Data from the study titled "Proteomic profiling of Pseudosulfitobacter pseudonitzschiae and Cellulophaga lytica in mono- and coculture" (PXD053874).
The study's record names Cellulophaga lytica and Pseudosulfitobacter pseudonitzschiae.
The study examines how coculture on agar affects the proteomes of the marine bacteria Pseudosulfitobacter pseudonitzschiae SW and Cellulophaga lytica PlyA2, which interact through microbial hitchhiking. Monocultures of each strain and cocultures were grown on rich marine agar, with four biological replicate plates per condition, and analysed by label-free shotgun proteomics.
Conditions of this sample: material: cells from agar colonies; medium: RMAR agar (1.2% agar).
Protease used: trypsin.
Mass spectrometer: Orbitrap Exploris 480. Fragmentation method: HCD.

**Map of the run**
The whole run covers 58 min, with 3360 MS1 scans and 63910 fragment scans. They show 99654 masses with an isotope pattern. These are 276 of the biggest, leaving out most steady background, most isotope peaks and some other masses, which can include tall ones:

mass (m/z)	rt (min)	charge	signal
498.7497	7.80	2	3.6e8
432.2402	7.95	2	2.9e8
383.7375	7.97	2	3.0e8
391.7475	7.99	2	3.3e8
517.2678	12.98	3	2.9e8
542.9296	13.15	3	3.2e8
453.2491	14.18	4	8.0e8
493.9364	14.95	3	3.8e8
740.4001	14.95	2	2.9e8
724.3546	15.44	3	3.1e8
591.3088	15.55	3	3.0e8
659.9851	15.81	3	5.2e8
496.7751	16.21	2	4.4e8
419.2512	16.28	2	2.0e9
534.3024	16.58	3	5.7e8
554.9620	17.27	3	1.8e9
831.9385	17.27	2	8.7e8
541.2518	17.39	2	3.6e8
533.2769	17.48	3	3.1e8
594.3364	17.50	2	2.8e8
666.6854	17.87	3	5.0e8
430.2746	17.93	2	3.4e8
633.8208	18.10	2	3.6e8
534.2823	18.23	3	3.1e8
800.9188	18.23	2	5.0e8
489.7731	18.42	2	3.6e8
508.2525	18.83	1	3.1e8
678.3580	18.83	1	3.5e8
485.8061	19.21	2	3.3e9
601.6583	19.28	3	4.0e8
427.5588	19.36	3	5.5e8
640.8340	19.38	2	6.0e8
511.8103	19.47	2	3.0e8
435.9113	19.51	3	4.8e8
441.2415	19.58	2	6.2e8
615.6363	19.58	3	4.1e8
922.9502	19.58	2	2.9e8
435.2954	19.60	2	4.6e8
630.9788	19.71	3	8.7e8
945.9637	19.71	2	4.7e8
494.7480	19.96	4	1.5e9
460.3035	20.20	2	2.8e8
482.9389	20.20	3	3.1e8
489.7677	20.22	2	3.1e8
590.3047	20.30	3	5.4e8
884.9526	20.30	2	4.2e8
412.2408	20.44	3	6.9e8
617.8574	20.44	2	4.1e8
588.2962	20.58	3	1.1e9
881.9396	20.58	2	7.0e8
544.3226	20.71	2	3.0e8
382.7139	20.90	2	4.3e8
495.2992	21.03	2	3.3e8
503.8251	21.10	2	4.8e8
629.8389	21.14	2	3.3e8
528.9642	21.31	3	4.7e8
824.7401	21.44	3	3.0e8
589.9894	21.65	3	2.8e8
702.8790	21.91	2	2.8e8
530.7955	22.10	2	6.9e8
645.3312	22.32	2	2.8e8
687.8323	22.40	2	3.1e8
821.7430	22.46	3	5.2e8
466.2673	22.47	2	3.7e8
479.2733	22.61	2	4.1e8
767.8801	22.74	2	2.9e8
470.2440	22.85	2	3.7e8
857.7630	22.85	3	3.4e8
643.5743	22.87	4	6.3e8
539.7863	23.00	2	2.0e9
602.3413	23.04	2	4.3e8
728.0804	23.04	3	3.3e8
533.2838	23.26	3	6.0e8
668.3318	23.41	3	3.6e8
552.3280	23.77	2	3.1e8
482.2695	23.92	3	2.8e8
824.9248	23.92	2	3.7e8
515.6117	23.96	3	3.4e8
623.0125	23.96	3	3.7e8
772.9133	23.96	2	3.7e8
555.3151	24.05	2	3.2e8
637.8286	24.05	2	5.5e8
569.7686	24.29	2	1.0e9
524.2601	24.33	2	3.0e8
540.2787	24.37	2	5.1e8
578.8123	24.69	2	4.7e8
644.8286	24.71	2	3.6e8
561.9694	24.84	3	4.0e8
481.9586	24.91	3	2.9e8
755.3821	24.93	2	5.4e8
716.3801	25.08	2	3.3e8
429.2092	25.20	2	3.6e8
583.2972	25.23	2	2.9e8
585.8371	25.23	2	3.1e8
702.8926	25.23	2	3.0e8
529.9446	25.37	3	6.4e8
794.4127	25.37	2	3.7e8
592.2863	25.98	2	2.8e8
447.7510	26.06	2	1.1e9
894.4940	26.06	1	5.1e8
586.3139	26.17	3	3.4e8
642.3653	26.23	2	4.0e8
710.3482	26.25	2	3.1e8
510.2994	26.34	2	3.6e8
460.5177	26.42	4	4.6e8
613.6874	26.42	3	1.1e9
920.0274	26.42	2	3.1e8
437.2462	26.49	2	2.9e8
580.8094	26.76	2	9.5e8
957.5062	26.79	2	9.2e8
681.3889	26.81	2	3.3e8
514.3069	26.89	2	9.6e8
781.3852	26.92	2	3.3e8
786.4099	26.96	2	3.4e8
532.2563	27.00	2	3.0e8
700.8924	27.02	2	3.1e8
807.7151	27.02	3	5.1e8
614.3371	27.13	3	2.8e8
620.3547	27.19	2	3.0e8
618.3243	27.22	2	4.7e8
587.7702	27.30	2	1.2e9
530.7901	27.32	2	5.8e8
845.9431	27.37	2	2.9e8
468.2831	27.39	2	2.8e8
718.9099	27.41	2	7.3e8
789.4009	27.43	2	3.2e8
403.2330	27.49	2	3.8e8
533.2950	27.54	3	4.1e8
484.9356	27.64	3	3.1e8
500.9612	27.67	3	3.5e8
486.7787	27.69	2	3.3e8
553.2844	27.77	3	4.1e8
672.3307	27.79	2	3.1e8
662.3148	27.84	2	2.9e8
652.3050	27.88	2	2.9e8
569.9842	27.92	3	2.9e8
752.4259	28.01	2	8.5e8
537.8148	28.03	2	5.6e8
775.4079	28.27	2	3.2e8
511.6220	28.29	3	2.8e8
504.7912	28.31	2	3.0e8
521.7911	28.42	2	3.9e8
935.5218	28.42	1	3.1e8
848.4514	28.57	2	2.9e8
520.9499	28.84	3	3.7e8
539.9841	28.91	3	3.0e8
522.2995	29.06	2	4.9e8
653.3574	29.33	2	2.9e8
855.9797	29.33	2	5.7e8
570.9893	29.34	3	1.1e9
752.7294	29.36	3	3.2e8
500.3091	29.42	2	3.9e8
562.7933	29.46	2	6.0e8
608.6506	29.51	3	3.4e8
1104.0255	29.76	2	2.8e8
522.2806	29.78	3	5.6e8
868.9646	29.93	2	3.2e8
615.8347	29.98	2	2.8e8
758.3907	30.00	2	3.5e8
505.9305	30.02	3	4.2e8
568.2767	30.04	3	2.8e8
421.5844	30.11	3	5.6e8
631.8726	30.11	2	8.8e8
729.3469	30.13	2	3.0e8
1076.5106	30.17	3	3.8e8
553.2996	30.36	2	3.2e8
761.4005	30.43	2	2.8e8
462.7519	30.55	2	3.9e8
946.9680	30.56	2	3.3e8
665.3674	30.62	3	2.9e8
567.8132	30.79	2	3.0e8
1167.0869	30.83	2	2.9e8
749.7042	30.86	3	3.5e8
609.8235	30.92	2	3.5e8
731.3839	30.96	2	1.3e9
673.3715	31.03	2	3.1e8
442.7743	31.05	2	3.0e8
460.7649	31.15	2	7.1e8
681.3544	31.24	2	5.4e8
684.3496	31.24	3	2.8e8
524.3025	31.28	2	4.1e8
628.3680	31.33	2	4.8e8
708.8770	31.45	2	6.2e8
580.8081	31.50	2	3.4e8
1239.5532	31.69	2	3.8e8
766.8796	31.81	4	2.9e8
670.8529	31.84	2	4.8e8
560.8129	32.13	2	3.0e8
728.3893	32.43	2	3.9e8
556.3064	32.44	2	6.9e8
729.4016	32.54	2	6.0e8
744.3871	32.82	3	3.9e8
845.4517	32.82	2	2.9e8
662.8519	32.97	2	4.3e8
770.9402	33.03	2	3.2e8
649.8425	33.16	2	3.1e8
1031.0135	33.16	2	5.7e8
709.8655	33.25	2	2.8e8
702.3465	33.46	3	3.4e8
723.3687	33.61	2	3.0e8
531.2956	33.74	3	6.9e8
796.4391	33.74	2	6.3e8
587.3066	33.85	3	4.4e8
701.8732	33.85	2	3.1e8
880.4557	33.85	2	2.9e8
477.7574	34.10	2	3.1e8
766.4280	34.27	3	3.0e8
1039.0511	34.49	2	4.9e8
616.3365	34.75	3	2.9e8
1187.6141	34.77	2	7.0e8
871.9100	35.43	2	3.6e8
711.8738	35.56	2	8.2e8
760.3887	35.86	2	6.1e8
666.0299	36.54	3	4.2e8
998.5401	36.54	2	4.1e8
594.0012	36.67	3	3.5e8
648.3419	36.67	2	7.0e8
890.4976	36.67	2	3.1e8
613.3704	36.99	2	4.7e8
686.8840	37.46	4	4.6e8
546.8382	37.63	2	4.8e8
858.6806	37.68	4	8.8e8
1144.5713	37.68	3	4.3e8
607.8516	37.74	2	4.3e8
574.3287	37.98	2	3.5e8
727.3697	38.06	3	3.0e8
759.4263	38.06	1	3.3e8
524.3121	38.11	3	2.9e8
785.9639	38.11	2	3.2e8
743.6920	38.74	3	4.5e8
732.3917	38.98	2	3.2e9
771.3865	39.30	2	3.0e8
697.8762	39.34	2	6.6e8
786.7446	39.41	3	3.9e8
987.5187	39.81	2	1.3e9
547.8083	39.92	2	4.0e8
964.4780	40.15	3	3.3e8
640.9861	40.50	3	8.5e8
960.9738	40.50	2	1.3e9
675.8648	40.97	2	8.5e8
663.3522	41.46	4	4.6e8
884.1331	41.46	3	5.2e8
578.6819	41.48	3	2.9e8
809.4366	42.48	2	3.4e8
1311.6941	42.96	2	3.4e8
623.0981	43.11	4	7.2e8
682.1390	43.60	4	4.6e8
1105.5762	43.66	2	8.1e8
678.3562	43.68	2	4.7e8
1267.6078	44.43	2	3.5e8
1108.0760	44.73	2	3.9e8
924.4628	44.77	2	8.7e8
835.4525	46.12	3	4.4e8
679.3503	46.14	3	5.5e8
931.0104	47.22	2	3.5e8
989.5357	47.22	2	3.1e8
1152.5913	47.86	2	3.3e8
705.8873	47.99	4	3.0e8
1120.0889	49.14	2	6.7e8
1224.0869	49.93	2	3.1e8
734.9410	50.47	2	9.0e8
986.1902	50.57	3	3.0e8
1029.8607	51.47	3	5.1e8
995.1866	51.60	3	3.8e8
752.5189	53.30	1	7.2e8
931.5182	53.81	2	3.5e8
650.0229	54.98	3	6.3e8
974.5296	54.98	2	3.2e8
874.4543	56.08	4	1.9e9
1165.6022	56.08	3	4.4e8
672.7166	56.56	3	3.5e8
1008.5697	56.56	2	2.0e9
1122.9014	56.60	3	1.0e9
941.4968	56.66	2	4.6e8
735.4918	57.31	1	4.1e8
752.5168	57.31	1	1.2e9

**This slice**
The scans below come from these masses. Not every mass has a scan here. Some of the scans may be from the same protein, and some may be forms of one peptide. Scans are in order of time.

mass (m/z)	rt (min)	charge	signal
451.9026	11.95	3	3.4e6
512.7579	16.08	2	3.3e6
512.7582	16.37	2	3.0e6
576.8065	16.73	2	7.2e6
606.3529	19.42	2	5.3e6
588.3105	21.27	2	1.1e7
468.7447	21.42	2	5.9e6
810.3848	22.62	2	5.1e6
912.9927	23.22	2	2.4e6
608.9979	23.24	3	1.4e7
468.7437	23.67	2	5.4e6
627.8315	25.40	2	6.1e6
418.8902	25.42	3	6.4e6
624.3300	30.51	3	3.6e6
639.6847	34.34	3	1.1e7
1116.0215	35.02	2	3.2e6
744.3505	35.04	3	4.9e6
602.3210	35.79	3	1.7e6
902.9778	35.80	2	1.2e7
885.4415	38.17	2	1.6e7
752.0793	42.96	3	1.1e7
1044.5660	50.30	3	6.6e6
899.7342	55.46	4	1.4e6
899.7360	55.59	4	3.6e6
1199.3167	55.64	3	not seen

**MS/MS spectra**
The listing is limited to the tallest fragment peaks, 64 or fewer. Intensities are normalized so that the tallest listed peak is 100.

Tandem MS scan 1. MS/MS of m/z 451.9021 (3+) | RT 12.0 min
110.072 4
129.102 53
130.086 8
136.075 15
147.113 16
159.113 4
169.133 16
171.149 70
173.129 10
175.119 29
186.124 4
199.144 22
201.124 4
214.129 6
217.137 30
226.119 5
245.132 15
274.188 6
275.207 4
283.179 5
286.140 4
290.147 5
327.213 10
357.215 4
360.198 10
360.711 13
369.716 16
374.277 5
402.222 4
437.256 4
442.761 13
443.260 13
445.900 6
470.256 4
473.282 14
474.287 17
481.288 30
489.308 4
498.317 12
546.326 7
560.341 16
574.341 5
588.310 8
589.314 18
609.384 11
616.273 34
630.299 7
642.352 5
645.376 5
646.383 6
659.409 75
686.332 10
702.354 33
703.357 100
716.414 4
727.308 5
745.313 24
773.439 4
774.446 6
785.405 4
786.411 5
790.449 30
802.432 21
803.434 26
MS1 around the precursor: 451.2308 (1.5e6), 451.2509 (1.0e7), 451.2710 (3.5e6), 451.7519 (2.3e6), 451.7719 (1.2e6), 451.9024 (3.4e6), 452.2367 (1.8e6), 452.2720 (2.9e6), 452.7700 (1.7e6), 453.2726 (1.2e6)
Assigned peaks: 175.12 (y1) | 290.15 (y2) | 616.27 (y4) | 745.31 (y5) | 214.13 (b2) | 327.21 (b3) | 481.29 (b5) | 609.38 (b6) | 369.72 (b7^2) | 727.31 (y5-H2O) | 360.71 (b7-H2O^2) | 445.90 (precursor-H2O^3) | 283.18 (internal PGK) | 136.08 (Imm-Y)
Match: GRIPGKEYYDR
Confidence: 0.99
From: Peptidoglycan glycosyltransferase (Celly_0779, F0RCD4)
Probable co-eluting peptide: IMVADVKK, 2+, precursor 452.27. Ions: 147.11 (y1) | 245.13 (b2) | 275.21 (y2) | 374.28 (y3) | 560.34 (y5) | 659.41 (y6) | 790.45 (y7)

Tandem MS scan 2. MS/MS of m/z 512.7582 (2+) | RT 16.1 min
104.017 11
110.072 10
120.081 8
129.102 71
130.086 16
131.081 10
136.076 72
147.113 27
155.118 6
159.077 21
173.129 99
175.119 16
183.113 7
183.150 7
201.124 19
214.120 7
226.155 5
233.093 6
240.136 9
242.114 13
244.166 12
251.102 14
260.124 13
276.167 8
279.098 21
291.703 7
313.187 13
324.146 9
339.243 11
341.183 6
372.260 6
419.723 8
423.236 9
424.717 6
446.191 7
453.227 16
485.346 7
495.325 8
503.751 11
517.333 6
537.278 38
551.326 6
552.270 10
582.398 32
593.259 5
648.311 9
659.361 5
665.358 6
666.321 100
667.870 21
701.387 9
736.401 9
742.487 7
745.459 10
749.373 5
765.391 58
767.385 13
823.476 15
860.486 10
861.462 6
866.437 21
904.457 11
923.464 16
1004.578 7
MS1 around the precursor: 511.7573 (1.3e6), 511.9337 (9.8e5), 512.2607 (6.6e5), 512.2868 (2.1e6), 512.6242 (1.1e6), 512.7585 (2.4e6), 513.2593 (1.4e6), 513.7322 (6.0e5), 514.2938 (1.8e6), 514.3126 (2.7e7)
Assigned peaks: 175.12 (y1) | 276.17 (y2) | 423.24 (y3) | 537.28 (y4) | 666.32 (y5) | 765.39 (y6) | 866.44 (y7) | 923.46 (y8) | 159.08 (b2) | 260.12 (b3) | 648.31 (y5-H2O) | 424.72 (y7-H2O^2) | 453.23 (y8-H2O^2) | 242.11 (b3-H2O) | 341.18 (b4-H2O) | 131.08 (a2) | 503.75 (precursor-H2O^2) | 120.08 (Imm-F)
Match: TGTVENFTR
Confidence: 0.99
From: Peptidoglycan glycosyltransferase (Celly_0779, F0RCD4)

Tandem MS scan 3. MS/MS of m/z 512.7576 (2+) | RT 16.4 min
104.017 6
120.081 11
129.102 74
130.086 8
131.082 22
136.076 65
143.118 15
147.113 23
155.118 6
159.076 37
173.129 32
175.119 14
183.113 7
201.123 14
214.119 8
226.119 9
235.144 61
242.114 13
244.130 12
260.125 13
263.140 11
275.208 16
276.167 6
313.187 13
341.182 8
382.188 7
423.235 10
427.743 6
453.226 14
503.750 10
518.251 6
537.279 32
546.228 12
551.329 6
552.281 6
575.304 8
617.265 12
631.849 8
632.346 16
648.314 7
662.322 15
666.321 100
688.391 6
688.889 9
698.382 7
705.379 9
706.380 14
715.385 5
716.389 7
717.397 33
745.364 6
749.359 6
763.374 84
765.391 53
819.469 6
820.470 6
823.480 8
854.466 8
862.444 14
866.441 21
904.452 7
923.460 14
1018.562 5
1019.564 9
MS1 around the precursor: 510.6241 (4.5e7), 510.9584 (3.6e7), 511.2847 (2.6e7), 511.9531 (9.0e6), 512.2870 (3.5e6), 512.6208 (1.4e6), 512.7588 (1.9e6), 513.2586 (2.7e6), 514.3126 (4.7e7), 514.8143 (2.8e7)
Same precursor as scan 2 and at about the same time. Shared peaks include that scan's y1, y2, y3, y4, y5, y6, y7 and y8.
Assigned peaks: 175.12 (y1) | 276.17 (y2) | 423.24 (y3) | 537.28 (y4) | 666.32 (y5) | 765.39 (y6) | 866.44 (y7) | 923.46 (y8) | 159.08 (b2) | 260.13 (b3) | 648.31 (y5-H2O) | 453.23 (y8-H2O^2) | 242.11 (b3-H2O) | 341.18 (b4-H2O) | 131.08 (a2) | 503.75 (precursor-H2O^2) | 120.08 (Imm-F)
Match: TGTVENFTR
Confidence: 0.99
From: Peptidoglycan glycosyltransferase (Celly_0779, F0RCD4)

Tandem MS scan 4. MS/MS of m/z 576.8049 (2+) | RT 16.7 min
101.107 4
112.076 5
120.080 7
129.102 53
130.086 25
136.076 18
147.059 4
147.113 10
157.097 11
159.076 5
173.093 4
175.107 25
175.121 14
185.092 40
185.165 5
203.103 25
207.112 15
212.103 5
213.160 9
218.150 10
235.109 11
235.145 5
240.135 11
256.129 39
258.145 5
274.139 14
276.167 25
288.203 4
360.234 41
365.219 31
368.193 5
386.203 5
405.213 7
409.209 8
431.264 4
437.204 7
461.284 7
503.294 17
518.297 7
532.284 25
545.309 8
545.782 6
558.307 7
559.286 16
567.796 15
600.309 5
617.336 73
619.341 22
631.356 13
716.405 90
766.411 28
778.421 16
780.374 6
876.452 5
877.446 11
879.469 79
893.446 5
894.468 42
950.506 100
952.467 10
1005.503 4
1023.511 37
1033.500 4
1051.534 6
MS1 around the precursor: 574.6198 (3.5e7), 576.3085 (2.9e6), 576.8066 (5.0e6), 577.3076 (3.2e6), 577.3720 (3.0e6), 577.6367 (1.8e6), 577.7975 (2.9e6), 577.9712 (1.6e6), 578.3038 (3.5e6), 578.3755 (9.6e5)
Assigned peaks: 175.12 (y1) | 288.20 (y2) | 503.29 (y4) | 617.34 (y5) | 716.41 (y6) | 879.47 (y7) | 950.51 (y8) | 203.10 (b2) | 274.14 (b3) | 437.20 (b4) | 600.31 (y5-NH3) | 185.09 (b2-H2O) | 256.13 (b3-H2O) | 175.11 (a2) | 409.21 (a4) | 567.80 (precursor-H2O^2) | 173.09 (internal TA) | 207.11 (internal AY-CO) | 235.11 (internal AY) | 136.08 (Imm-Y)
Match: TTAYVNSQLR
Confidence: 0.99
From: DUF4270 domain-containing protein (Celly_1049, F0RES3)

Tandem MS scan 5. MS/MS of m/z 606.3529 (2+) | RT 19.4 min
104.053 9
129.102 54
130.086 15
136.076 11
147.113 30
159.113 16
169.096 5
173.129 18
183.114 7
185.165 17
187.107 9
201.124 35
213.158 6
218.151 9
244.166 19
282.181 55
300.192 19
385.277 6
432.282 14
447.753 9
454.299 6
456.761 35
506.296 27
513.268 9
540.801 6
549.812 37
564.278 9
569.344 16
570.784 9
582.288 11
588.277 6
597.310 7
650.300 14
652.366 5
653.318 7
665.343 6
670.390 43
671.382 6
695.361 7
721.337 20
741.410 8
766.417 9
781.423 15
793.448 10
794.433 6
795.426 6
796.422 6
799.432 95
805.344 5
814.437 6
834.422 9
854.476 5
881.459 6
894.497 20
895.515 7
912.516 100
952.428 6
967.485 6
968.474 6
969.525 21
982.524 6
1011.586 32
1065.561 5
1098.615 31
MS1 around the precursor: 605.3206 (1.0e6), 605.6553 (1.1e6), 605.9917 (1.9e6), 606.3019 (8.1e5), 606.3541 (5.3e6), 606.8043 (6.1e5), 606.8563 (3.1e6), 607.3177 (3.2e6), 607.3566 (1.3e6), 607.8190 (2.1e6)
Assigned peaks: no assignments
Match: unidentified

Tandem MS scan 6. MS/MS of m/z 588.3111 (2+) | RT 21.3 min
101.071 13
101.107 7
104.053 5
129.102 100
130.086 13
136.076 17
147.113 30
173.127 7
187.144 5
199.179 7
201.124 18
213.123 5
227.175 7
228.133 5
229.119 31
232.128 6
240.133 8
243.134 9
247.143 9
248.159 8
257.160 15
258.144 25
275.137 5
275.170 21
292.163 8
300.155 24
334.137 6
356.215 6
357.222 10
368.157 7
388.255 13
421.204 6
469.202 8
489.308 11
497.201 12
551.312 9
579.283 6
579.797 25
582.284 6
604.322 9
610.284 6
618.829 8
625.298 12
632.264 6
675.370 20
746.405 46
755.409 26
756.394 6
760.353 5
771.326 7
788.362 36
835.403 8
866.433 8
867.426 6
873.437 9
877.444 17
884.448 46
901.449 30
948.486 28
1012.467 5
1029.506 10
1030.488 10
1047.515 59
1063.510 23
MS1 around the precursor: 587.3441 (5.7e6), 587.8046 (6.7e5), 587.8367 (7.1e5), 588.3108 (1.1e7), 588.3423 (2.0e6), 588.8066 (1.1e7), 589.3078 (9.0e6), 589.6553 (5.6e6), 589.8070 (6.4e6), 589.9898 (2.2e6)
Assigned peaks: 147.11 (y1) | 275.17 (y2) | 388.26 (y3) | 551.31 (y4) | 755.41 (y6) | 884.45 (y7) | 1047.52 (y8) | 292.16 (b2) | 421.20 (b3) | 625.30 (b5) | 788.36 (b6) | 901.45 (b7) | 1029.51 (b8) | 129.10 (y1-H2O) | 130.09 (y1-NH3) | 257.16 (y2-H2O) | 258.14 (y2-NH3) | 866.43 (y7-H2O) | 867.43 (y7-NH3) | 1030.49 (y8-NH3) | 275.14 (b2-NH3) | 771.33 (b6-NH3) | 1012.47 (b8-NH3) | 101.11 (a1) | 579.80 (precursor-NH3^2) | 334.14 (internal EGF) | 497.20 (internal YEGF) | 101.07 (Imm-Q) | 136.08 (Imm-Y)
Match: KYEGFYIQK
Confidence: 0.99
From: Peptidoglycan glycosyltransferase (Celly_0779, F0RCD4)

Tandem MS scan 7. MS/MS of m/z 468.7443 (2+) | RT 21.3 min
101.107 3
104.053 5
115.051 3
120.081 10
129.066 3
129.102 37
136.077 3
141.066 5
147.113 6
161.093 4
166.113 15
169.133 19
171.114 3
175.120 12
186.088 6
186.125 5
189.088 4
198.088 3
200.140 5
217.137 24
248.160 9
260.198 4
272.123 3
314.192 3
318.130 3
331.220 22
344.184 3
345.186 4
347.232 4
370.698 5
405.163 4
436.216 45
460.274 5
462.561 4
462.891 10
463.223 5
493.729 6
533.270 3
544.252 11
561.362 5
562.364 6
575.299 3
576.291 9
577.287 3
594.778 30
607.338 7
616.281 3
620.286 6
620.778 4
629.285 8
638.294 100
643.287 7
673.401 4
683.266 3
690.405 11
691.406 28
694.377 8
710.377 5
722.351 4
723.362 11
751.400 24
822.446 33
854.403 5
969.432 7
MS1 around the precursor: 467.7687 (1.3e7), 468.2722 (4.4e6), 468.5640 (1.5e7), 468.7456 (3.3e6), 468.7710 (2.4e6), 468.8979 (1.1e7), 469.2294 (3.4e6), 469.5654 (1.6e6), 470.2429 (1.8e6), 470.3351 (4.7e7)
Assigned peaks: 147.11 (y1) | 260.20 (y2) | 460.27 (y4) | 607.34 (y5) | 694.38 (y6) | 751.40 (y7) | 822.45 (y8) | 115.05 (b2) | 186.09 (b3) | 129.10 (y1-H2O) | 101.11 (Imm-K) | 120.08 (Imm-F)
Match: GGAGSFAELK
Confidence: 0.99
From: DUF4270 domain-containing protein (Celly_1049, F0RES3)

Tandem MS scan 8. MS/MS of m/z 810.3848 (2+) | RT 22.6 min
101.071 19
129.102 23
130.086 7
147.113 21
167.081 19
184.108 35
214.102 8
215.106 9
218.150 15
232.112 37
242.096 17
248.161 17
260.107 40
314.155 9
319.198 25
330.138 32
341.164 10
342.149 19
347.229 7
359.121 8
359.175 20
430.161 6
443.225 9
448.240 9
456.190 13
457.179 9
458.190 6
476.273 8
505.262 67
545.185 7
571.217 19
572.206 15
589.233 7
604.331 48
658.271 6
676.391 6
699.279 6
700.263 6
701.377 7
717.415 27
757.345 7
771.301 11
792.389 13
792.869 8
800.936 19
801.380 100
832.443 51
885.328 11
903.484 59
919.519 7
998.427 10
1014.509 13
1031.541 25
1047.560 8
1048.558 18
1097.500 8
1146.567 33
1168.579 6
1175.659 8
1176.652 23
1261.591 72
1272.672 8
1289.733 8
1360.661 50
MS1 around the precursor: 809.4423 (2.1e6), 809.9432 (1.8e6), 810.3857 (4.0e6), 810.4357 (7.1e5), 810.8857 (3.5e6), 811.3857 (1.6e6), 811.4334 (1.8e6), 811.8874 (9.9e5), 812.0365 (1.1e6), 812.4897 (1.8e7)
Assigned peaks: 147.11 (y1) | 218.15 (y2) | 319.20 (y3) | 448.24 (y4) | 505.26 (y5) | 604.33 (y6) | 717.42 (y7) | 832.44 (y8) | 903.48 (y9) | 1031.54 (y10) | 1146.57 (y11) | 1261.59 (y12) | 1360.66 (y13) | 260.11 (b2) | 359.18 (b3) | 589.23 (b5) | 129.10 (y1-H2O) | 130.09 (y1-NH3) | 1014.51 (y10-NH3) | 242.10 (b2-H2O) | 341.16 (b3-H2O) | 342.15 (b3-NH3) | 456.19 (b4-H2O) | 457.18 (b4-NH3) | 571.22 (b5-H2O) | 572.21 (b5-NH3) | 699.28 (b6-H2O) | 700.26 (b6-NH3) | 771.30 (b7-NH3) | 998.43 (b9-H2O) | 1097.50 (b10-H2O) | 101.07 (a1) | 232.11 (a2) | 801.38 (precursor-H2O^2) | 359.12 (internal DDQ) | 430.16 (internal DDQA) | 458.19 (internal VDDQ)
Match: QMVDDQADIVGETAK
Confidence: 0.99
From: Cytochrome oxidase assembly (Celly_0089, F0RFW4)

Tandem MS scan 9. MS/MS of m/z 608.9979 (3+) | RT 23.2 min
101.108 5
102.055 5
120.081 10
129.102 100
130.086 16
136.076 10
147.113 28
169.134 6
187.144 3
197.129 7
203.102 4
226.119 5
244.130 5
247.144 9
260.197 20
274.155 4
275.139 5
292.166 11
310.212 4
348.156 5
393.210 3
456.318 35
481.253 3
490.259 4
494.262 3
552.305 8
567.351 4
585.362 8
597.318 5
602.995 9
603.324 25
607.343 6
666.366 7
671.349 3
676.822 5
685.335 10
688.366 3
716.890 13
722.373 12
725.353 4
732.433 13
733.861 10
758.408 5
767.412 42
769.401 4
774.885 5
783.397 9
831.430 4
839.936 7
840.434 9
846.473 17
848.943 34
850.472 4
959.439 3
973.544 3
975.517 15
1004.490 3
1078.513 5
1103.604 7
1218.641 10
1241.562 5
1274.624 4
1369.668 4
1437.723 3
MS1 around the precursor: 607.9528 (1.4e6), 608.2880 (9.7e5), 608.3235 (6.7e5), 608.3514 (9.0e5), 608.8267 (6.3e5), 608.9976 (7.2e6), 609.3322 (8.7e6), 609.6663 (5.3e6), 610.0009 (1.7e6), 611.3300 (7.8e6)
Assigned peaks: 147.11 (y1) | 260.20 (y2) | 456.32 (y4) | 585.36 (y5) | 732.43 (y6) | 846.47 (y7) | 975.52 (y8) | 1103.60 (y9) | 552.31 (y9^2) | 1218.64 (y10) | 666.37 (y11^2) | 716.89 (y12^2) | 767.41 (y13^2) | 848.94 (y14^2) | 292.17 (b2) | 393.21 (b3) | 494.26 (b4) | 607.34 (b5) | 722.37 (b6) | 850.47 (b7) | 490.26 (b8^2) | 1369.67 (b11) | 685.34 (b11^2) | 733.86 (b12^2) | 783.40 (b13^2) | 839.94 (b14^2) | 129.10 (y1-H2O) | 130.09 (y1-NH3) | 567.35 (y5-H2O) | 758.41 (y13-H2O^2) | 840.43 (y14-NH3^2) | 274.16 (b2-H2O) | 275.14 (b2-NH3) | 481.25 (b8-H2O^2) | 676.82 (b11-NH3^2) | 725.35 (b12-NH3^2) | 774.89 (b13-NH3^2) | 831.43 (b14-NH3^2) | 101.11 (a1) | 603.00 (precursor-H2O^3) | 603.32 (precursor-NH3^3) | 169.13 (internal PV-CO) | 197.13 (internal PV) | 203.10 (internal TT) | 244.13 (internal DK) | 310.21 (internal PVI) | 102.06 (Imm-E) | 120.08 (Imm-F) | 136.08 (Imm-Y)
Match: KYTTIDKENFEPVIK
Confidence: 0.99
From: Peptidoglycan glycosyltransferase (Celly_0779, F0RCD4)

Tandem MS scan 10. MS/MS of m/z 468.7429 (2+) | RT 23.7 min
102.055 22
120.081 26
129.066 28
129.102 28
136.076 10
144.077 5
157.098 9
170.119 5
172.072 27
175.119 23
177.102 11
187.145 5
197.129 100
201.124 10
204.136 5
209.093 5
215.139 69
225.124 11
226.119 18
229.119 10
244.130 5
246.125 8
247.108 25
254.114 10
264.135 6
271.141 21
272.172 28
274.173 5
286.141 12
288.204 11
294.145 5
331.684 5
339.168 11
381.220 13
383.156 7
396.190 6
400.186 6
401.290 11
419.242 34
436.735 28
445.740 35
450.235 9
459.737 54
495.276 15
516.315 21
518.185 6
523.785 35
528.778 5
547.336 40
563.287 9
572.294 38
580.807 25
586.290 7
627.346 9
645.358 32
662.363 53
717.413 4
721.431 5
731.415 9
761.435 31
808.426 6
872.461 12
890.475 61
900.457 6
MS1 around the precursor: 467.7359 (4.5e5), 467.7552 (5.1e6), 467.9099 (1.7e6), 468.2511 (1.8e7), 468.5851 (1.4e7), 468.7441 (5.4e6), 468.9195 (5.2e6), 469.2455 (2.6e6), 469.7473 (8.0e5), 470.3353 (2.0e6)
Assigned peaks: 175.12 (y1) | 288.20 (y2) | 401.29 (y3) | 516.32 (y4) | 645.36 (y5) | 808.43 (y6) | 627.35 (y5-H2O) | 518.19 (b4-H2O) | 264.14 (a2) | 459.74 (precursor-H2O^2) | 102.06 (Imm-E) | 136.08 (Imm-Y)
Match: QYEDILR
Confidence: 0.99
From: Peptidoglycan glycosyltransferase (Celly_0779, F0RCD4)
Probable co-eluting peptide: EINGVEVDKFPR, 3+, precursor 468.25. Ions: 272.17 (y2) | 419.24 (y3) | 547.34 (y4) | 662.36 (y5) | 761.44 (y6) | 890.48 (y7)

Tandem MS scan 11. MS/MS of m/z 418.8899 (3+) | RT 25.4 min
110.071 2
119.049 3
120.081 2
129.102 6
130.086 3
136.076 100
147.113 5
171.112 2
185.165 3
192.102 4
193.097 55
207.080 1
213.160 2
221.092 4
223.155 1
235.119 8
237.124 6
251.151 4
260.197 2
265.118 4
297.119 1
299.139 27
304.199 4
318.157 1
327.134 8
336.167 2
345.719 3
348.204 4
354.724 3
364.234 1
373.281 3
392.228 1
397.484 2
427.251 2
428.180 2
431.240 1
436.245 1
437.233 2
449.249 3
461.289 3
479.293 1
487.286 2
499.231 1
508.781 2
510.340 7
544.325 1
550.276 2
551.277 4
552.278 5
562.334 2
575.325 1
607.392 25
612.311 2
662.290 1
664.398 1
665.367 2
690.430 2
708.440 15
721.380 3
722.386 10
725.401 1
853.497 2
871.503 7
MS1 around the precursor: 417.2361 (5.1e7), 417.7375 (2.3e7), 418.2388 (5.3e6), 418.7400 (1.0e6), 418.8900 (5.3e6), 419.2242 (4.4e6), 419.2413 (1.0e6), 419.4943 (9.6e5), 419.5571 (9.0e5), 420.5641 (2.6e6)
Assigned peaks: 147.11 (y1) | 260.20 (y2) | 373.28 (y3) | 510.34 (y4) | 607.39 (y5) | 304.20 (y5^2) | 708.44 (y6) | 354.72 (y6^2) | 871.50 (y7) | 221.09 (b2) | 129.10 (y1-H2O) | 130.09 (y1-NH3) | 690.43 (y6-H2O) | 345.72 (y6-H2O^2) | 853.50 (y7-H2O) | 427.25 (y7-H2O^2) | 508.78 (y8-H2O^2) | 193.10 (a2) | 223.16 (internal HI-CO) | 235.12 (internal PH) | 237.12 (internal YT-CO) | 251.15 (internal HI) | 265.12 (internal YT) | 299.14 (internal YY-CO) | 318.16 (internal TPH-H2O) | 327.13 (internal YY) | 336.17 (internal TPH) | 348.20 (internal PHI) | 364.23 (internal HIL) | 428.18 (internal YYT) | 449.25 (internal TPHI) | 461.29 (internal PHIL) | 499.23 (internal YTPH) | 110.07 (Imm-H) | 136.08 (Imm-Y)
Match: GYYYTPHILK
Confidence: 0.99
From: Peptidoglycan glycosyltransferase (Celly_0779, F0RCD4)

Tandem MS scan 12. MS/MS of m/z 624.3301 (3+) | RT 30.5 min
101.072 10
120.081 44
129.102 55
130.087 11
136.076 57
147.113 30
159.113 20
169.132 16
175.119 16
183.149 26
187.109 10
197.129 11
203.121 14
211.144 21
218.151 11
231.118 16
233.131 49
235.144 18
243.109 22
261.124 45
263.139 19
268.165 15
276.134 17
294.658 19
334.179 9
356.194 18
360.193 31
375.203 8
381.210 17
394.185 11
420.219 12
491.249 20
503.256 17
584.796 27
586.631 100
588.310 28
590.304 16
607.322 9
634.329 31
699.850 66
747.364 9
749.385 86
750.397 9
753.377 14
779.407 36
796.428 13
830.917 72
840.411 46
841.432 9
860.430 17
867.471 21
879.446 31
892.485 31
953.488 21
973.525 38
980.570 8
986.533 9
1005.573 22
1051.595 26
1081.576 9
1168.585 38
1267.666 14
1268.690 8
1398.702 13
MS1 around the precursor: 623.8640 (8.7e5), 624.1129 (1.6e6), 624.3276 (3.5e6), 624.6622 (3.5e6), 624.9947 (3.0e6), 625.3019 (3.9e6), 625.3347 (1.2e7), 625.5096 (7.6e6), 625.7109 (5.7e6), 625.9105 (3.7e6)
Assigned peaks: 147.11 (y1) | 218.15 (y2) | 381.21 (y3) | 753.38 (y6) | 840.41 (y7) | 953.49 (y8) | 1168.59 (y10) | 584.80 (y10^2) | 1267.67 (y11) | 634.33 (y11^2) | 1398.70 (y12) | 699.85 (y12^2) | 749.39 (y13^2) | 830.92 (y14^2) | 879.45 (y15^2) | 586.63 (y15^3) | 211.14 (b2) | 129.10 (y1-H2O) | 130.09 (y1-NH3) | 356.19 (b3-H2O) | 183.15 (a2) | 159.11 (internal VS-CO) | 187.11 (internal VS) | 203.12 (internal VM-CO) | 231.12 (internal VM) | 233.13 (internal PY-CO) | 235.14 (internal YV-CO) | 261.12 (internal PY) | 263.14 (internal YV) | 360.19 (internal PYV) | 590.30 (internal PYVMV) | 101.07 (Imm-Q) | 136.08 (Imm-Y)
Match: LPYVMVSQLSKEDYAK
Confidence: 0.99
From: Peptidoglycan glycosyltransferase (Celly_0779, F0RCD4)

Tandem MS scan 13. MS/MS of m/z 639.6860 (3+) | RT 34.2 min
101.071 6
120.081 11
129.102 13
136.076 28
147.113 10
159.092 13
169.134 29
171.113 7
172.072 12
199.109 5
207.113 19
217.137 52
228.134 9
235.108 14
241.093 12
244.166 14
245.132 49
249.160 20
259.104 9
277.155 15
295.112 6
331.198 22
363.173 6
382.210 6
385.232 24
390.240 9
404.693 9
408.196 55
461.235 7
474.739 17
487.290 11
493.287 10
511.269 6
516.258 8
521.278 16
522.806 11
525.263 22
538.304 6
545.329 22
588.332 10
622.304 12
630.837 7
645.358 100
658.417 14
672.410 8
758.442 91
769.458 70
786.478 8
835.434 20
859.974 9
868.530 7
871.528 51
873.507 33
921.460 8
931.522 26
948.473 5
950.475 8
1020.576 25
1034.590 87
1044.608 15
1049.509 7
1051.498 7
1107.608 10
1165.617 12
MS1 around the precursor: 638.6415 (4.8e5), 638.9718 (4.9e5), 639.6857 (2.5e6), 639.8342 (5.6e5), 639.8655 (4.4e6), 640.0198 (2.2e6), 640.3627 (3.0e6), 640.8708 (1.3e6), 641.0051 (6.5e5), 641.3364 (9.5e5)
Assigned peaks: 147.11 (y1) | 672.41 (y7) | 769.46 (y8) | 385.23 (y8^2) | 868.53 (y9) | 859.97 (y17^2) | 199.11 (b2) | 622.30 (b7) | 404.69 (b8^2) | 921.46 (b9) | 461.24 (b9^2) | 1049.51 (b10) | 525.26 (b10^2) | 129.10 (y1-H2O) | 516.26 (b10-H2O^2) | 171.11 (a2) | 228.13 (a3) | 101.07 (Imm-Q) | 159.09 (Imm-W)
Match: TPGGTAHWLQVPGINIAGK
Confidence: 0.90
From: Peptidoglycan glycosyltransferase (Celly_0779, F0RCD4)
Probable co-eluting peptide: LMYLLGTGVSPK, 2+, precursor 639.86. Ions: 244.17 (y2) | 245.13 (b2) | 331.20 (y3) | 408.20 (b3) | 487.29 (y5) | 521.28 (b4) | 645.36 (y7) | 758.44 (y8) | 871.53 (y9) | 1034.59 (y10)

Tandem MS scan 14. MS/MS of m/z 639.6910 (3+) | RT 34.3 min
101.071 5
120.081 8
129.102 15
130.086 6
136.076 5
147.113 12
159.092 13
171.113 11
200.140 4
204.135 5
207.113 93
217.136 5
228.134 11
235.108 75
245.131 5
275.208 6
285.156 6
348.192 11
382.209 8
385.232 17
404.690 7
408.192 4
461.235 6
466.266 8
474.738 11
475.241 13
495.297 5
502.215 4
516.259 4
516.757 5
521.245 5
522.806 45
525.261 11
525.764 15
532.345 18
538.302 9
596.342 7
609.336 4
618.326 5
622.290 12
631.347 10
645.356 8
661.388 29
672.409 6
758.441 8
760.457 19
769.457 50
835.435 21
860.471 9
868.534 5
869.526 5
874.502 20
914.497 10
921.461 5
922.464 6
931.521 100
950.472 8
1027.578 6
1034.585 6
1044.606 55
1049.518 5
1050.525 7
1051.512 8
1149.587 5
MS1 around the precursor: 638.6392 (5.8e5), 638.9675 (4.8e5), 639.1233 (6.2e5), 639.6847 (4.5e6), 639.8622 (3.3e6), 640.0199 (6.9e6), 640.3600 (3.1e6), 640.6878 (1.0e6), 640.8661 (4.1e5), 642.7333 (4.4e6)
The same precursor as scan 13 and at about the same time. Shared peaks include scan 13's b9^2, b10, b10^2, y1, y7, y8, y8^2 and y9.
Assigned peaks: 147.11 (y1) | 204.14 (y2) | 672.41 (y7) | 769.46 (y8) | 385.23 (y8^2) | 868.53 (y9) | 622.29 (b7) | 404.69 (b8^2) | 921.46 (b9) | 461.24 (b9^2) | 1049.52 (b10) | 525.26 (b10^2) | 129.10 (y1-H2O) | 130.09 (y1-NH3) | 516.26 (b10-H2O^2) | 516.76 (b10-NH3^2) | 171.11 (a2) | 228.13 (a3) | 285.16 (internal GIN) | 382.21 (internal QVPG) | 495.30 (internal PGINI) | 521.25 (internal PGGTAH) | 101.07 (Imm-Q) | 159.09 (Imm-W)
Match: TPGGTAHWLQVPGINIAGK
Confidence: 0.85
From: Peptidoglycan glycosyltransferase (Celly_0779, F0RCD4)

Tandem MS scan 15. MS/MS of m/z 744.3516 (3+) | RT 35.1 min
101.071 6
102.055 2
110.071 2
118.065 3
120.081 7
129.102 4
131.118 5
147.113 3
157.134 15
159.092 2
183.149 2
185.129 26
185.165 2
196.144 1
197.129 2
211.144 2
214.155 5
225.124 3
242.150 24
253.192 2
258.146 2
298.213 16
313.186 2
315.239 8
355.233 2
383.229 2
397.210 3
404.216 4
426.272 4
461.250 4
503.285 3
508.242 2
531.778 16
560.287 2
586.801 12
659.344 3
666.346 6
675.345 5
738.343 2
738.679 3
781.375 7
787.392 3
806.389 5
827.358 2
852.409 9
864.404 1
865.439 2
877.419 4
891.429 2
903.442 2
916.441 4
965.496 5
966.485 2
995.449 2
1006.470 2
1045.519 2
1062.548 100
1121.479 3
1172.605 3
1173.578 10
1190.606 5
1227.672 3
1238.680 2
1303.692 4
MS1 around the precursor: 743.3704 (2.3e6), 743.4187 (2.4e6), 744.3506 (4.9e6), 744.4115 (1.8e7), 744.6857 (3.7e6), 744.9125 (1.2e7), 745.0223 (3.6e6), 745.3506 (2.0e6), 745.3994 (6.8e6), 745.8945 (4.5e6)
Assigned peaks: 147.11 (y1) | 461.25 (y3) | 675.35 (y5) | 806.39 (y6) | 877.42 (y7) | 1006.47 (y8) | 1121.48 (y9) | 864.40 (y14^2) | 995.45 (y16^2) | 242.15 (b2) | 129.10 (y1-H2O) | 258.15 (y2-NH3) | 225.12 (b2-NH3) | 891.43 (b7-NH3) | 827.36 (b14-H2O^2) | 101.07 (a1) | 214.16 (a2) | 738.34 (precursor-H2O^3) | 738.68 (precursor-NH3^3) | 102.06 (Imm-E) | 120.08 (Imm-F) | 159.09 (Imm-W)
Match: QIFDKFETTDEAMDVWQK
Confidence: 0.99
From: Peptidoglycan glycosyltransferase (Celly_0779, F0RCD4)

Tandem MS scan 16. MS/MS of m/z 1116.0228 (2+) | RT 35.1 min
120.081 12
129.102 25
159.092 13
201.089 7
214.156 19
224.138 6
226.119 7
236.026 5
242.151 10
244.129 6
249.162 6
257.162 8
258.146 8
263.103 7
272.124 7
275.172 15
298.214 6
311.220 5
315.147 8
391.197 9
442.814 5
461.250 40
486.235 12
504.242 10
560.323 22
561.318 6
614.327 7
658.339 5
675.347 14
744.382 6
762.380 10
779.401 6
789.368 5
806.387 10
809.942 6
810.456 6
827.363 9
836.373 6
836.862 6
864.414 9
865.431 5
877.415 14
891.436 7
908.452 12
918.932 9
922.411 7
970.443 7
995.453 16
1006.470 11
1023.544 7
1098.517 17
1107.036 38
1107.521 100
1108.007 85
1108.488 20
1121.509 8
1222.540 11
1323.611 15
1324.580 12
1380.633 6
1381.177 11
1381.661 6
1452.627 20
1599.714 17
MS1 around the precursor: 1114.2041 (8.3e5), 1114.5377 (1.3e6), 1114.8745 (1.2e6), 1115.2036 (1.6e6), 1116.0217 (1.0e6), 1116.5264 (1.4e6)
Same neutral mass as scan 15, in a different charge state and at about the same time. Recurring here: scan 15's b2, y3, y5, y6, y7, y8, y14^2 and y16^2.
Assigned peaks: 275.17 (y2) | 461.25 (y3) | 560.32 (y4) | 675.35 (y5) | 806.39 (y6) | 877.42 (y7) | 1006.47 (y8) | 1121.51 (y9) | 1222.54 (y10) | 1323.61 (y11) | 1452.63 (y12) | 1599.71 (y13) | 864.41 (y14^2) | 995.45 (y16^2) | 242.15 (b2) | 504.24 (b4) | 779.40 (b6) | 908.45 (b7) | 836.37 (b14^2) | 129.10 (y1-H2O) | 257.16 (y2-H2O) | 258.15 (y2-NH3) | 789.37 (y6-NH3) | 224.14 (b2-H2O) | 486.24 (b4-H2O) | 614.33 (b5-H2O) | 762.38 (b6-NH3) | 891.44 (b7-NH3) | 827.36 (b14-H2O^2) | 970.44 (b16-NH3^2) | 214.16 (a2) | 1107.04 (precursor-H2O^2) | 1107.52 (precursor-NH3^2) | 201.09 (internal EA) | 244.13 (internal DK) | 263.10 (internal FD) | 315.15 (internal WQ) | 391.20 (internal FDK) | 120.08 (Imm-F) | 159.09 (Imm-W)
Match: QIFDKFETTDEAMDVWQK
Confidence: 0.99
From: Peptidoglycan glycosyltransferase (Celly_0779, F0RCD4)

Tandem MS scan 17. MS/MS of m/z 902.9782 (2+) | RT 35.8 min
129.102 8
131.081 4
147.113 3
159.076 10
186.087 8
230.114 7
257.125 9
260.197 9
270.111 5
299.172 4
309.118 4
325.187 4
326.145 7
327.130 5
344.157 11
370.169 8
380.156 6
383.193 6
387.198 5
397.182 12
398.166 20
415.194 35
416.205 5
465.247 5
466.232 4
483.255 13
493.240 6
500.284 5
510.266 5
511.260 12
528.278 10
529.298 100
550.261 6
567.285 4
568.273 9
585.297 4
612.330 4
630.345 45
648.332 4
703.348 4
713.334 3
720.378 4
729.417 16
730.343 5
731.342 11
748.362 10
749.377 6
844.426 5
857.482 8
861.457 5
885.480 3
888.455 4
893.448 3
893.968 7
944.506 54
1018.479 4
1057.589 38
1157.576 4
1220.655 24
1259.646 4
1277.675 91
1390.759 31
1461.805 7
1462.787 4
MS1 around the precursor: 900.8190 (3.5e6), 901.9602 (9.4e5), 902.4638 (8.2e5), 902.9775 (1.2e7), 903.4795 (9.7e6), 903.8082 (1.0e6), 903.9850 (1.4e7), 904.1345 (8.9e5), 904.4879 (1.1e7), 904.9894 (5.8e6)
Assigned peaks: 147.11 (y1) | 260.20 (y2) | 529.30 (y5) | 630.35 (y6) | 729.42 (y7) | 944.51 (y9) | 1057.59 (y10) | 1220.66 (y11) | 1277.68 (y12) | 1390.76 (y13) | 1461.81 (y14) | 159.08 (b2) | 230.11 (b3) | 344.16 (b4) | 415.19 (b5) | 528.28 (b6) | 585.30 (b7) | 748.36 (b8) | 129.10 (y1-H2O) | 612.33 (y6-H2O) | 326.15 (b4-H2O) | 327.13 (b4-NH3) | 397.18 (b5-H2O) | 398.17 (b5-NH3) | 510.27 (b6-H2O) | 567.29 (b7-H2O) | 568.27 (b7-NH3) | 731.34 (b8-NH3) | 844.43 (b9-NH3) | 131.08 (a2) | 387.20 (a5) | 500.28 (a6) | 893.97 (precursor-H2O^2) | 186.09 (internal AN) | 257.13 (internal AAN) | 270.11 (internal PGD) | 299.17 (internal NAL) | 383.19 (internal PGDL)
Match: SAANALGYISQVTPGDLK
Confidence: 0.99
From: Peptidoglycan glycosyltransferase (Celly_0779, F0RCD4)

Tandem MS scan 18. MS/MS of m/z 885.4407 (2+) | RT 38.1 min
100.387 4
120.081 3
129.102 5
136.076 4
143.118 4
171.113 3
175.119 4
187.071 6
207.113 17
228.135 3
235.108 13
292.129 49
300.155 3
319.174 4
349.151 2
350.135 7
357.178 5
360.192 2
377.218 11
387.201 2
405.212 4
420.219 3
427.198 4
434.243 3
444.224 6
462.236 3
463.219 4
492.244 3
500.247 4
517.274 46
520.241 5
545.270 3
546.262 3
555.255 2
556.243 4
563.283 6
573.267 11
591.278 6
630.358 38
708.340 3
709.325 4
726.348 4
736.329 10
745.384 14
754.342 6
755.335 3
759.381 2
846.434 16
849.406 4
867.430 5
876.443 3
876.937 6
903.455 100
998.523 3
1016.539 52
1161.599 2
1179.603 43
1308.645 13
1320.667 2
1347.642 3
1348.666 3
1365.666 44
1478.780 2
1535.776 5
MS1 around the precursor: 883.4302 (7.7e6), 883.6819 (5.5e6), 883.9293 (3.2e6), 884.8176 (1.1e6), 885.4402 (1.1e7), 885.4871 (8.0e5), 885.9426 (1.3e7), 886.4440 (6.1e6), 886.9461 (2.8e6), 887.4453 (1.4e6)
Assigned peaks: 175.12 (y1) | 319.17 (y3) | 420.22 (y4) | 517.27 (y5) | 630.36 (y6) | 745.38 (y7) | 846.43 (y8) | 903.46 (y9) | 1016.54 (y10) | 1179.60 (y11) | 1308.65 (y12) | 1365.67 (y13) | 1535.78 (y15) | 235.11 (b2) | 292.13 (b3) | 405.21 (b4) | 462.24 (b5) | 591.28 (b6) | 754.34 (b7) | 867.43 (b8) | 500.25 (y5-NH3) | 998.52 (y10-H2O) | 1161.60 (y11-H2O) | 759.38 (y15-H2O^2) | 387.20 (b4-H2O) | 444.22 (b5-H2O) | 573.27 (b6-H2O) | 736.33 (b7-H2O) | 207.11 (a2) | 377.22 (a4) | 434.24 (a5) | 563.28 (a6) | 726.35 (a7) | 876.44 (precursor-H2O^2) | 143.12 (internal GL-CO) | 171.11 (internal GL) | 187.07 (internal GE) | 228.14 (internal GLG) | 300.16 (internal LGE) | 350.14 (internal GEY) | 357.18 (internal GLGE) | 463.22 (internal LGEY) | 120.08 (Imm-F) | 136.08 (Imm-Y) | 876.94 (precursor-H2O^2+i)
Match: SFGLGEYLGTDLPTGSR
Confidence: 0.99
From: Peptidoglycan glycosyltransferase (Celly_0779, F0RCD4)

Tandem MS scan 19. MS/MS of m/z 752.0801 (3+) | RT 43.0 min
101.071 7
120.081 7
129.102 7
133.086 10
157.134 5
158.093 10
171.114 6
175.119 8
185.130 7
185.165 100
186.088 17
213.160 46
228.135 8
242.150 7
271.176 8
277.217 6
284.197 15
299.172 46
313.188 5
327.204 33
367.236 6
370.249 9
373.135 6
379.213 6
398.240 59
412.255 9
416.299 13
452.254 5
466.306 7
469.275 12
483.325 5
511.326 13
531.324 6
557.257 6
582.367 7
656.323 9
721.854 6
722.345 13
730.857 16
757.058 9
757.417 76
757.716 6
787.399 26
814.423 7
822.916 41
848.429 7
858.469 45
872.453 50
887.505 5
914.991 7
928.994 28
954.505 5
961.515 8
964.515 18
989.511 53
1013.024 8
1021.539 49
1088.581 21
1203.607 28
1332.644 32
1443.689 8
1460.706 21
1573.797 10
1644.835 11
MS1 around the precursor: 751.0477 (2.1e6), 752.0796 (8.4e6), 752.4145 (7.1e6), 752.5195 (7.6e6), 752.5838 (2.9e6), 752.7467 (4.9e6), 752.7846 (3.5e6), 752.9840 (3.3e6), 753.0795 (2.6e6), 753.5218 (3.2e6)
Assigned peaks: 175.12 (y1) | 416.30 (y3) | 531.32 (y4) | 757.42 (y6) | 379.21 (y6^2) | 858.47 (y7) | 989.51 (y8) | 1088.58 (y9) | 1203.61 (y10) | 1332.64 (y11) | 1460.71 (y12) | 730.86 (y12^2) | 1573.80 (y13) | 787.40 (y13^2) | 1644.84 (y14) | 822.92 (y14^2) | 872.45 (y15^2) | 928.99 (y16^2) | 964.52 (y17^2) | 1021.54 (y18^2) | 213.16 (b2) | 327.20 (b3) | 398.24 (b4) | 511.33 (b5) | 158.09 (y1-NH3) | 271.18 (y2-NH3) | 1443.69 (y12-NH3) | 721.85 (y12-H2O^2) | 722.35 (y12-NH3^2) | 1013.02 (y18-NH3^2) | 185.17 (a2) | 157.13 (internal AL-CO) | 171.11 (internal VA) | 185.13 (internal AL) | 186.09 (internal NA) | 228.14 (internal IN) | 242.15 (internal LQ) | 284.20 (internal ALV) | 299.17 (internal INA) | 313.19 (internal ALQ) | 373.14 (internal QED) | 412.26 (internal INAL) | 101.07 (Imm-Q)
Match: VINALVALQEDVMTPEDKIR
Confidence: 0.99
From: Peptidoglycan glycosyltransferase (Celly_0779, F0RCD4)

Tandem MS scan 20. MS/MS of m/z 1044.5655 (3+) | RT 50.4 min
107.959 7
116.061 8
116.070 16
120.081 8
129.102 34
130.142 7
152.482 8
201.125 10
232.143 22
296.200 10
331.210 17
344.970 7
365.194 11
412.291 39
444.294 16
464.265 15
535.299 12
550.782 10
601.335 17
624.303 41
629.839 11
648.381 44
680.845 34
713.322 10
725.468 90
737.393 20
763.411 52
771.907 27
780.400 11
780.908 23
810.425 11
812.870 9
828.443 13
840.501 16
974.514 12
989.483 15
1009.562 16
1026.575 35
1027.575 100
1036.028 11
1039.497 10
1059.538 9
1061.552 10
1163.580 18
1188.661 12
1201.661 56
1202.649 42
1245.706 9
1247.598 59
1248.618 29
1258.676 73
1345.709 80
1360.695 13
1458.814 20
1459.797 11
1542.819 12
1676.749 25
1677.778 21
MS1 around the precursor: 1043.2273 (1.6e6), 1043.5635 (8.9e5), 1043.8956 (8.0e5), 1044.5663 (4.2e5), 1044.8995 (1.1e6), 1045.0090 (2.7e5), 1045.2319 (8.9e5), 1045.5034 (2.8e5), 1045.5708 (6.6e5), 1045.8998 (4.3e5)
Assigned peaks: 232.14 (y2) | 331.21 (y3) | 444.29 (y4) | 725.47 (y7) | 840.50 (y8) | 1201.66 (y11) | 601.34 (y11^2) | 1258.68 (y12) | 629.84 (y12^2) | 1345.71 (y13) | 1458.81 (y14) | 365.19 (b4) | 464.27 (b5) | 535.30 (b6) | 648.38 (b7) | 763.41 (b8) | 974.51 (b10) | 1061.55 (b11) | 1247.60 (b13) | 624.30 (b13^2) | 1360.70 (b14) | 680.85 (b14^2) | 737.39 (b15^2) | 780.91 (b16^2) | 1027.58 (y20-NH3^2) | 550.78 (b12-H2O^2) | 1542.82 (b16-H2O) | 771.91 (b16-H2O^2) | 828.44 (b17-H2O^2) | 201.13 (internal LS)
Match: HGGIVALDPNSGEILSLISGPTYDPALLVGR
Confidence: 0.99
From: Peptidoglycan glycosyltransferase (Celly_0779, F0RCD4)

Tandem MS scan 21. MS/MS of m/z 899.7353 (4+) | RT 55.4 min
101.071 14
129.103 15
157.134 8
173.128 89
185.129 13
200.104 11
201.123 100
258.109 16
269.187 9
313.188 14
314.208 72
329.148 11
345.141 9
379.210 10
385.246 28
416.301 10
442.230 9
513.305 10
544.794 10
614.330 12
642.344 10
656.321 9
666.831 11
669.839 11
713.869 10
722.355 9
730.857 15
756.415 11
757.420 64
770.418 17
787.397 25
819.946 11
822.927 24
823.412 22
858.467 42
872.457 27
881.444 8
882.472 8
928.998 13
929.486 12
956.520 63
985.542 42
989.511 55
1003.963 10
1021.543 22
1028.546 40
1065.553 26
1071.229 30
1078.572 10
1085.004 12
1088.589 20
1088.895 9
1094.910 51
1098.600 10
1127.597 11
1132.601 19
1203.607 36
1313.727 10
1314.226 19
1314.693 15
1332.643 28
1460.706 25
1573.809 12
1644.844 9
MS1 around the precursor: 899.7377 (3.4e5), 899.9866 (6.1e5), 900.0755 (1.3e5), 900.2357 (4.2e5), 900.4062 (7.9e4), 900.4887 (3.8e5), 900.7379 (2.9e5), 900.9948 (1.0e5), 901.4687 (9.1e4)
Against scan 19, this peptide measures about 1341.69 Da heavier. The peaks in common include that scan's y12^2, y13, y13^2, y14, y14^2, y15^2, y16^2 and y18^2.
Assigned peaks: 416.30 (y3) | 757.42 (y6) | 379.21 (y6^2) | 858.47 (y7) | 989.51 (y8) | 1088.59 (y9) | 544.79 (y9^2) | 1203.61 (y10) | 1332.64 (y11) | 666.83 (y11^2) | 1460.71 (y12) | 730.86 (y12^2) | 1573.81 (y13) | 787.40 (y13^2) | 1644.84 (y14) | 822.93 (y14^2) | 872.46 (y15^2) | 929.00 (y16^2) | 1021.54 (y18^2) | 1127.60 (y20^2) | 1313.73 (y23^2) | 956.52 (y26^3) | 985.54 (y27^3) | 1028.55 (y28^3) | 1071.23 (y29^3) | 1094.91 (y30^3) | 1132.60 (y31^3) | 201.12 (b2) | 314.21 (b3) | 385.25 (b4) | 513.31 (b5) | 642.34 (b6) | 722.36 (y12-NH3^2) | 173.13 (a2) | 157.13 (internal LA-CO) | 185.13 (internal LA) | 200.10 (internal AQ) | 258.11 (internal QE) | 313.19 (internal LAQ) | 329.15 (internal AQE) | 345.14 (internal QES) | 442.23 (internal LAQE) | 614.33 (internal PGSPFK) | 101.07 (Imm-Q) | 1314.23 (y23^2+i)
Match: SLLAQESPGSPFKVINALVALQEDVMTPEDKIR
Confidence: 0.99
From: Peptidoglycan glycosyltransferase (Celly_0779, F0RCD4)

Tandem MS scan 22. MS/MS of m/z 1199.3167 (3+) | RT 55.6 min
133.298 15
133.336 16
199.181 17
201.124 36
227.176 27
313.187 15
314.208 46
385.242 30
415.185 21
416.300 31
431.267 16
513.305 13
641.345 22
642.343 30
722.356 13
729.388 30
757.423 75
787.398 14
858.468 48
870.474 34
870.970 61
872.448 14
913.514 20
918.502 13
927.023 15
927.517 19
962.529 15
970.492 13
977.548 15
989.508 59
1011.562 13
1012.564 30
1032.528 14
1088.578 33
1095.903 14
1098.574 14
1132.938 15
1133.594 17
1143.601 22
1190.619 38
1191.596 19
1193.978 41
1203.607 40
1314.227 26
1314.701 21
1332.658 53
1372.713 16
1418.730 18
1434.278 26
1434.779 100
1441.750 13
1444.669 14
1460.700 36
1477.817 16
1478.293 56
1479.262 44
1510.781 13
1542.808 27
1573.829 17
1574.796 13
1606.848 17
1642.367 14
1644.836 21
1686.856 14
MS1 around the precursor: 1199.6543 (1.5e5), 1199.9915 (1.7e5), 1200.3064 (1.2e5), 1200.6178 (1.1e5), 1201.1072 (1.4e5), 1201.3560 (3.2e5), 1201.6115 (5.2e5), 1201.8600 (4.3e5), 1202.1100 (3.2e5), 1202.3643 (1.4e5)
The same neutral mass as scan 21, in a different charge state and at about the same time. Shared peaks include scan 21's y8, y9, y10, y11, y12, y13^2, y14 and y15^2.
Assigned peaks: 416.30 (y3) | 757.42 (y6) | 858.47 (y7) | 989.51 (y8) | 1088.58 (y9) | 1203.61 (y10) | 1332.66 (y11) | 1460.70 (y12) | 787.40 (y13^2) | 1644.84 (y14) | 872.45 (y15^2) | 1434.28 (y26^2) | 201.12 (b2) | 314.21 (b3) | 385.24 (b4) | 513.31 (b5) | 642.34 (b6) | 729.39 (b7) | 970.49 (b10) | 1441.75 (b14) | 870.47 (b17^2) | 927.02 (b18^2) | 722.36 (y12-NH3^2) | 918.50 (b18-NH3^2) | 199.18 (internal LL-CO) | 227.18 (internal LL) | 313.19 (internal LAQ) | 870.97 (b17^2+i)
Match: SLLAQESPGSPFKVINALVALQEDVMTPEDKIR
Confidence: 0.90
From: Peptidoglycan glycosyltransferase (Celly_0779, F0RCD4)

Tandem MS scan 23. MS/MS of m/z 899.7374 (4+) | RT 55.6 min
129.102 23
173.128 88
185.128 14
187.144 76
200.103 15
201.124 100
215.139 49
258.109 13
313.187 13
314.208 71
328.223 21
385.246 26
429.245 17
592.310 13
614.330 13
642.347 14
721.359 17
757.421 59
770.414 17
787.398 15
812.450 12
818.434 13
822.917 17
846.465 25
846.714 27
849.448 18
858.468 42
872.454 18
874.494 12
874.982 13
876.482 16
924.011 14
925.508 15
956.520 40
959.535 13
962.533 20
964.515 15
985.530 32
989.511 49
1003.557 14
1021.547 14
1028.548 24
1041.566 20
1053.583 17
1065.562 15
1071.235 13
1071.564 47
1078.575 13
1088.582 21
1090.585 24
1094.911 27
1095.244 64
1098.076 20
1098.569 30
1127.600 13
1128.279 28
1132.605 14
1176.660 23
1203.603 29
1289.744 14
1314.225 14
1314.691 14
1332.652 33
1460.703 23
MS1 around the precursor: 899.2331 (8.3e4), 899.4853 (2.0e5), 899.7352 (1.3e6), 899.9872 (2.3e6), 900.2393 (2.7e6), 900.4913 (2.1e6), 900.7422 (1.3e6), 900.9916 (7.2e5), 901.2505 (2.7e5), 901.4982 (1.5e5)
The same neutral mass as scan 22, at another charge and at about the same time. Recurring here: scan 22's y7, y8, y9, y10, y11, y12, y13^2 and y15^2.
Assigned peaks: 757.42 (y6) | 858.47 (y7) | 989.51 (y8) | 1088.58 (y9) | 1203.60 (y10) | 1332.65 (y11) | 1460.70 (y12) | 787.40 (y13^2) | 822.92 (y14^2) | 872.45 (y15^2) | 964.52 (y17^2) | 1021.55 (y18^2) | 1127.60 (y20^2) | 956.52 (y26^3) | 985.53 (y27^3) | 1028.55 (y28^3) | 1071.24 (y29^3) | 1094.91 (y30^3) | 1132.61 (y31^3) | 201.12 (b2) | 314.21 (b3) | 385.25 (b4) | 642.35 (b6) | 1071.56 (y9-NH3) | 1003.56 (b20-NH3^2) | 173.13 (a2) | 185.13 (internal LA) | 200.10 (internal AQ) | 258.11 (internal QE) | 313.19 (internal LAQ) | 614.33 (internal PGSPFK) | 1095.24 (y30^3+i)
Match: SLLAQESPGSPFKVINALVALQEDVMTPEDKIR
Confidence: 0.99
From: Peptidoglycan glycosyltransferase (Celly_0779, F0RCD4)

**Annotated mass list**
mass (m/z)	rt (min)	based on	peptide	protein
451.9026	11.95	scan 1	GRIPGKEYYDR	Peptidoglycan glycosyltransferase (F0RCD4)
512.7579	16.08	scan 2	TGTVENFTR	Peptidoglycan glycosyltransferase (F0RCD4)
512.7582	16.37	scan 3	TGTVENFTR	Peptidoglycan glycosyltransferase (F0RCD4)
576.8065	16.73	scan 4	TTAYVNSQLR	DUF4270 domain-containing protein (F0RES3)
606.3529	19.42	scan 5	unassigned	-
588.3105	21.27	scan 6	KYEGFYIQK	Peptidoglycan glycosyltransferase (F0RCD4)
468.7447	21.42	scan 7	GGAGSFAELK	DUF4270 domain-containing protein (F0RES3)
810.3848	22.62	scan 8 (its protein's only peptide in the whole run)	QMVDDQADIVGETAK	Cytochrome oxidase assembly (F0RFW4) (rests on one peptide)
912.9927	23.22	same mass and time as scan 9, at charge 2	KYTTIDKENFEPVIK	Peptidoglycan glycosyltransferase (F0RCD4)
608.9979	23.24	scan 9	KYTTIDKENFEPVIK	Peptidoglycan glycosyltransferase (F0RCD4)
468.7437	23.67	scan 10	QYEDILR	Peptidoglycan glycosyltransferase (F0RCD4)
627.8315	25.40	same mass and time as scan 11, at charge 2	GYYYTPHILK	Peptidoglycan glycosyltransferase (F0RCD4)
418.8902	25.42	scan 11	GYYYTPHILK	Peptidoglycan glycosyltransferase (F0RCD4)
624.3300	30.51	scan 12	LPYVMVSQLSKEDYAK	Peptidoglycan glycosyltransferase (F0RCD4)
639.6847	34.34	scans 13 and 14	TPGGTAHWLQVPGINIAGK	Peptidoglycan glycosyltransferase (F0RCD4)
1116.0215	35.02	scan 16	QIFDKFETTDEAMDVWQK	Peptidoglycan glycosyltransferase (F0RCD4)
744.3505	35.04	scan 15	QIFDKFETTDEAMDVWQK	Peptidoglycan glycosyltransferase (F0RCD4)
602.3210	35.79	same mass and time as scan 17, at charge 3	SAANALGYISQVTPGDLK	Peptidoglycan glycosyltransferase (F0RCD4)
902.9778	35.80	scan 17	SAANALGYISQVTPGDLK	Peptidoglycan glycosyltransferase (F0RCD4)
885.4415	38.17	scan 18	SFGLGEYLGTDLPTGSR	Peptidoglycan glycosyltransferase (F0RCD4)
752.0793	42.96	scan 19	VINALVALQEDVMTPEDKIR	Peptidoglycan glycosyltransferase (F0RCD4)
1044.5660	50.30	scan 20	HGGIVALDPNSGEILSLISGPTYDPALLVGR	Peptidoglycan glycosyltransferase (F0RCD4)
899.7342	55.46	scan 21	SLLAQESPGSPFKVINALVALQEDVMTPEDKIR	Peptidoglycan glycosyltransferase (F0RCD4)
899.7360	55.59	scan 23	SLLAQESPGSPFKVINALVALQEDVMTPEDKIR	Peptidoglycan glycosyltransferase (F0RCD4)
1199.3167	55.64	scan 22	SLLAQESPGSPFKVINALVALQEDVMTPEDKIR	Peptidoglycan glycosyltransferase (F0RCD4)

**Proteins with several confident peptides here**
- Scans 1, 2, 3, 6, 9, 10, 11, 12, 13, 14, 15, 16, 17, 18, 19, 20, 21, 22 and 23: 14 peptides of Peptidoglycan glycosyltransferase (Celly_0779, F0RCD4). These scans cover residues 109-124, 131-139, 149-166, 185-191, 246-276, 298-330, 373-390, 394-421, 461-470, 486-500 and 508-535 of its 626 residues.
- Scans 4 and 7: 2 peptides of DUF4270 domain-containing protein (Celly_1049, F0RES3). These scans cover residues 81-90 and 432-441 of its 622 residues.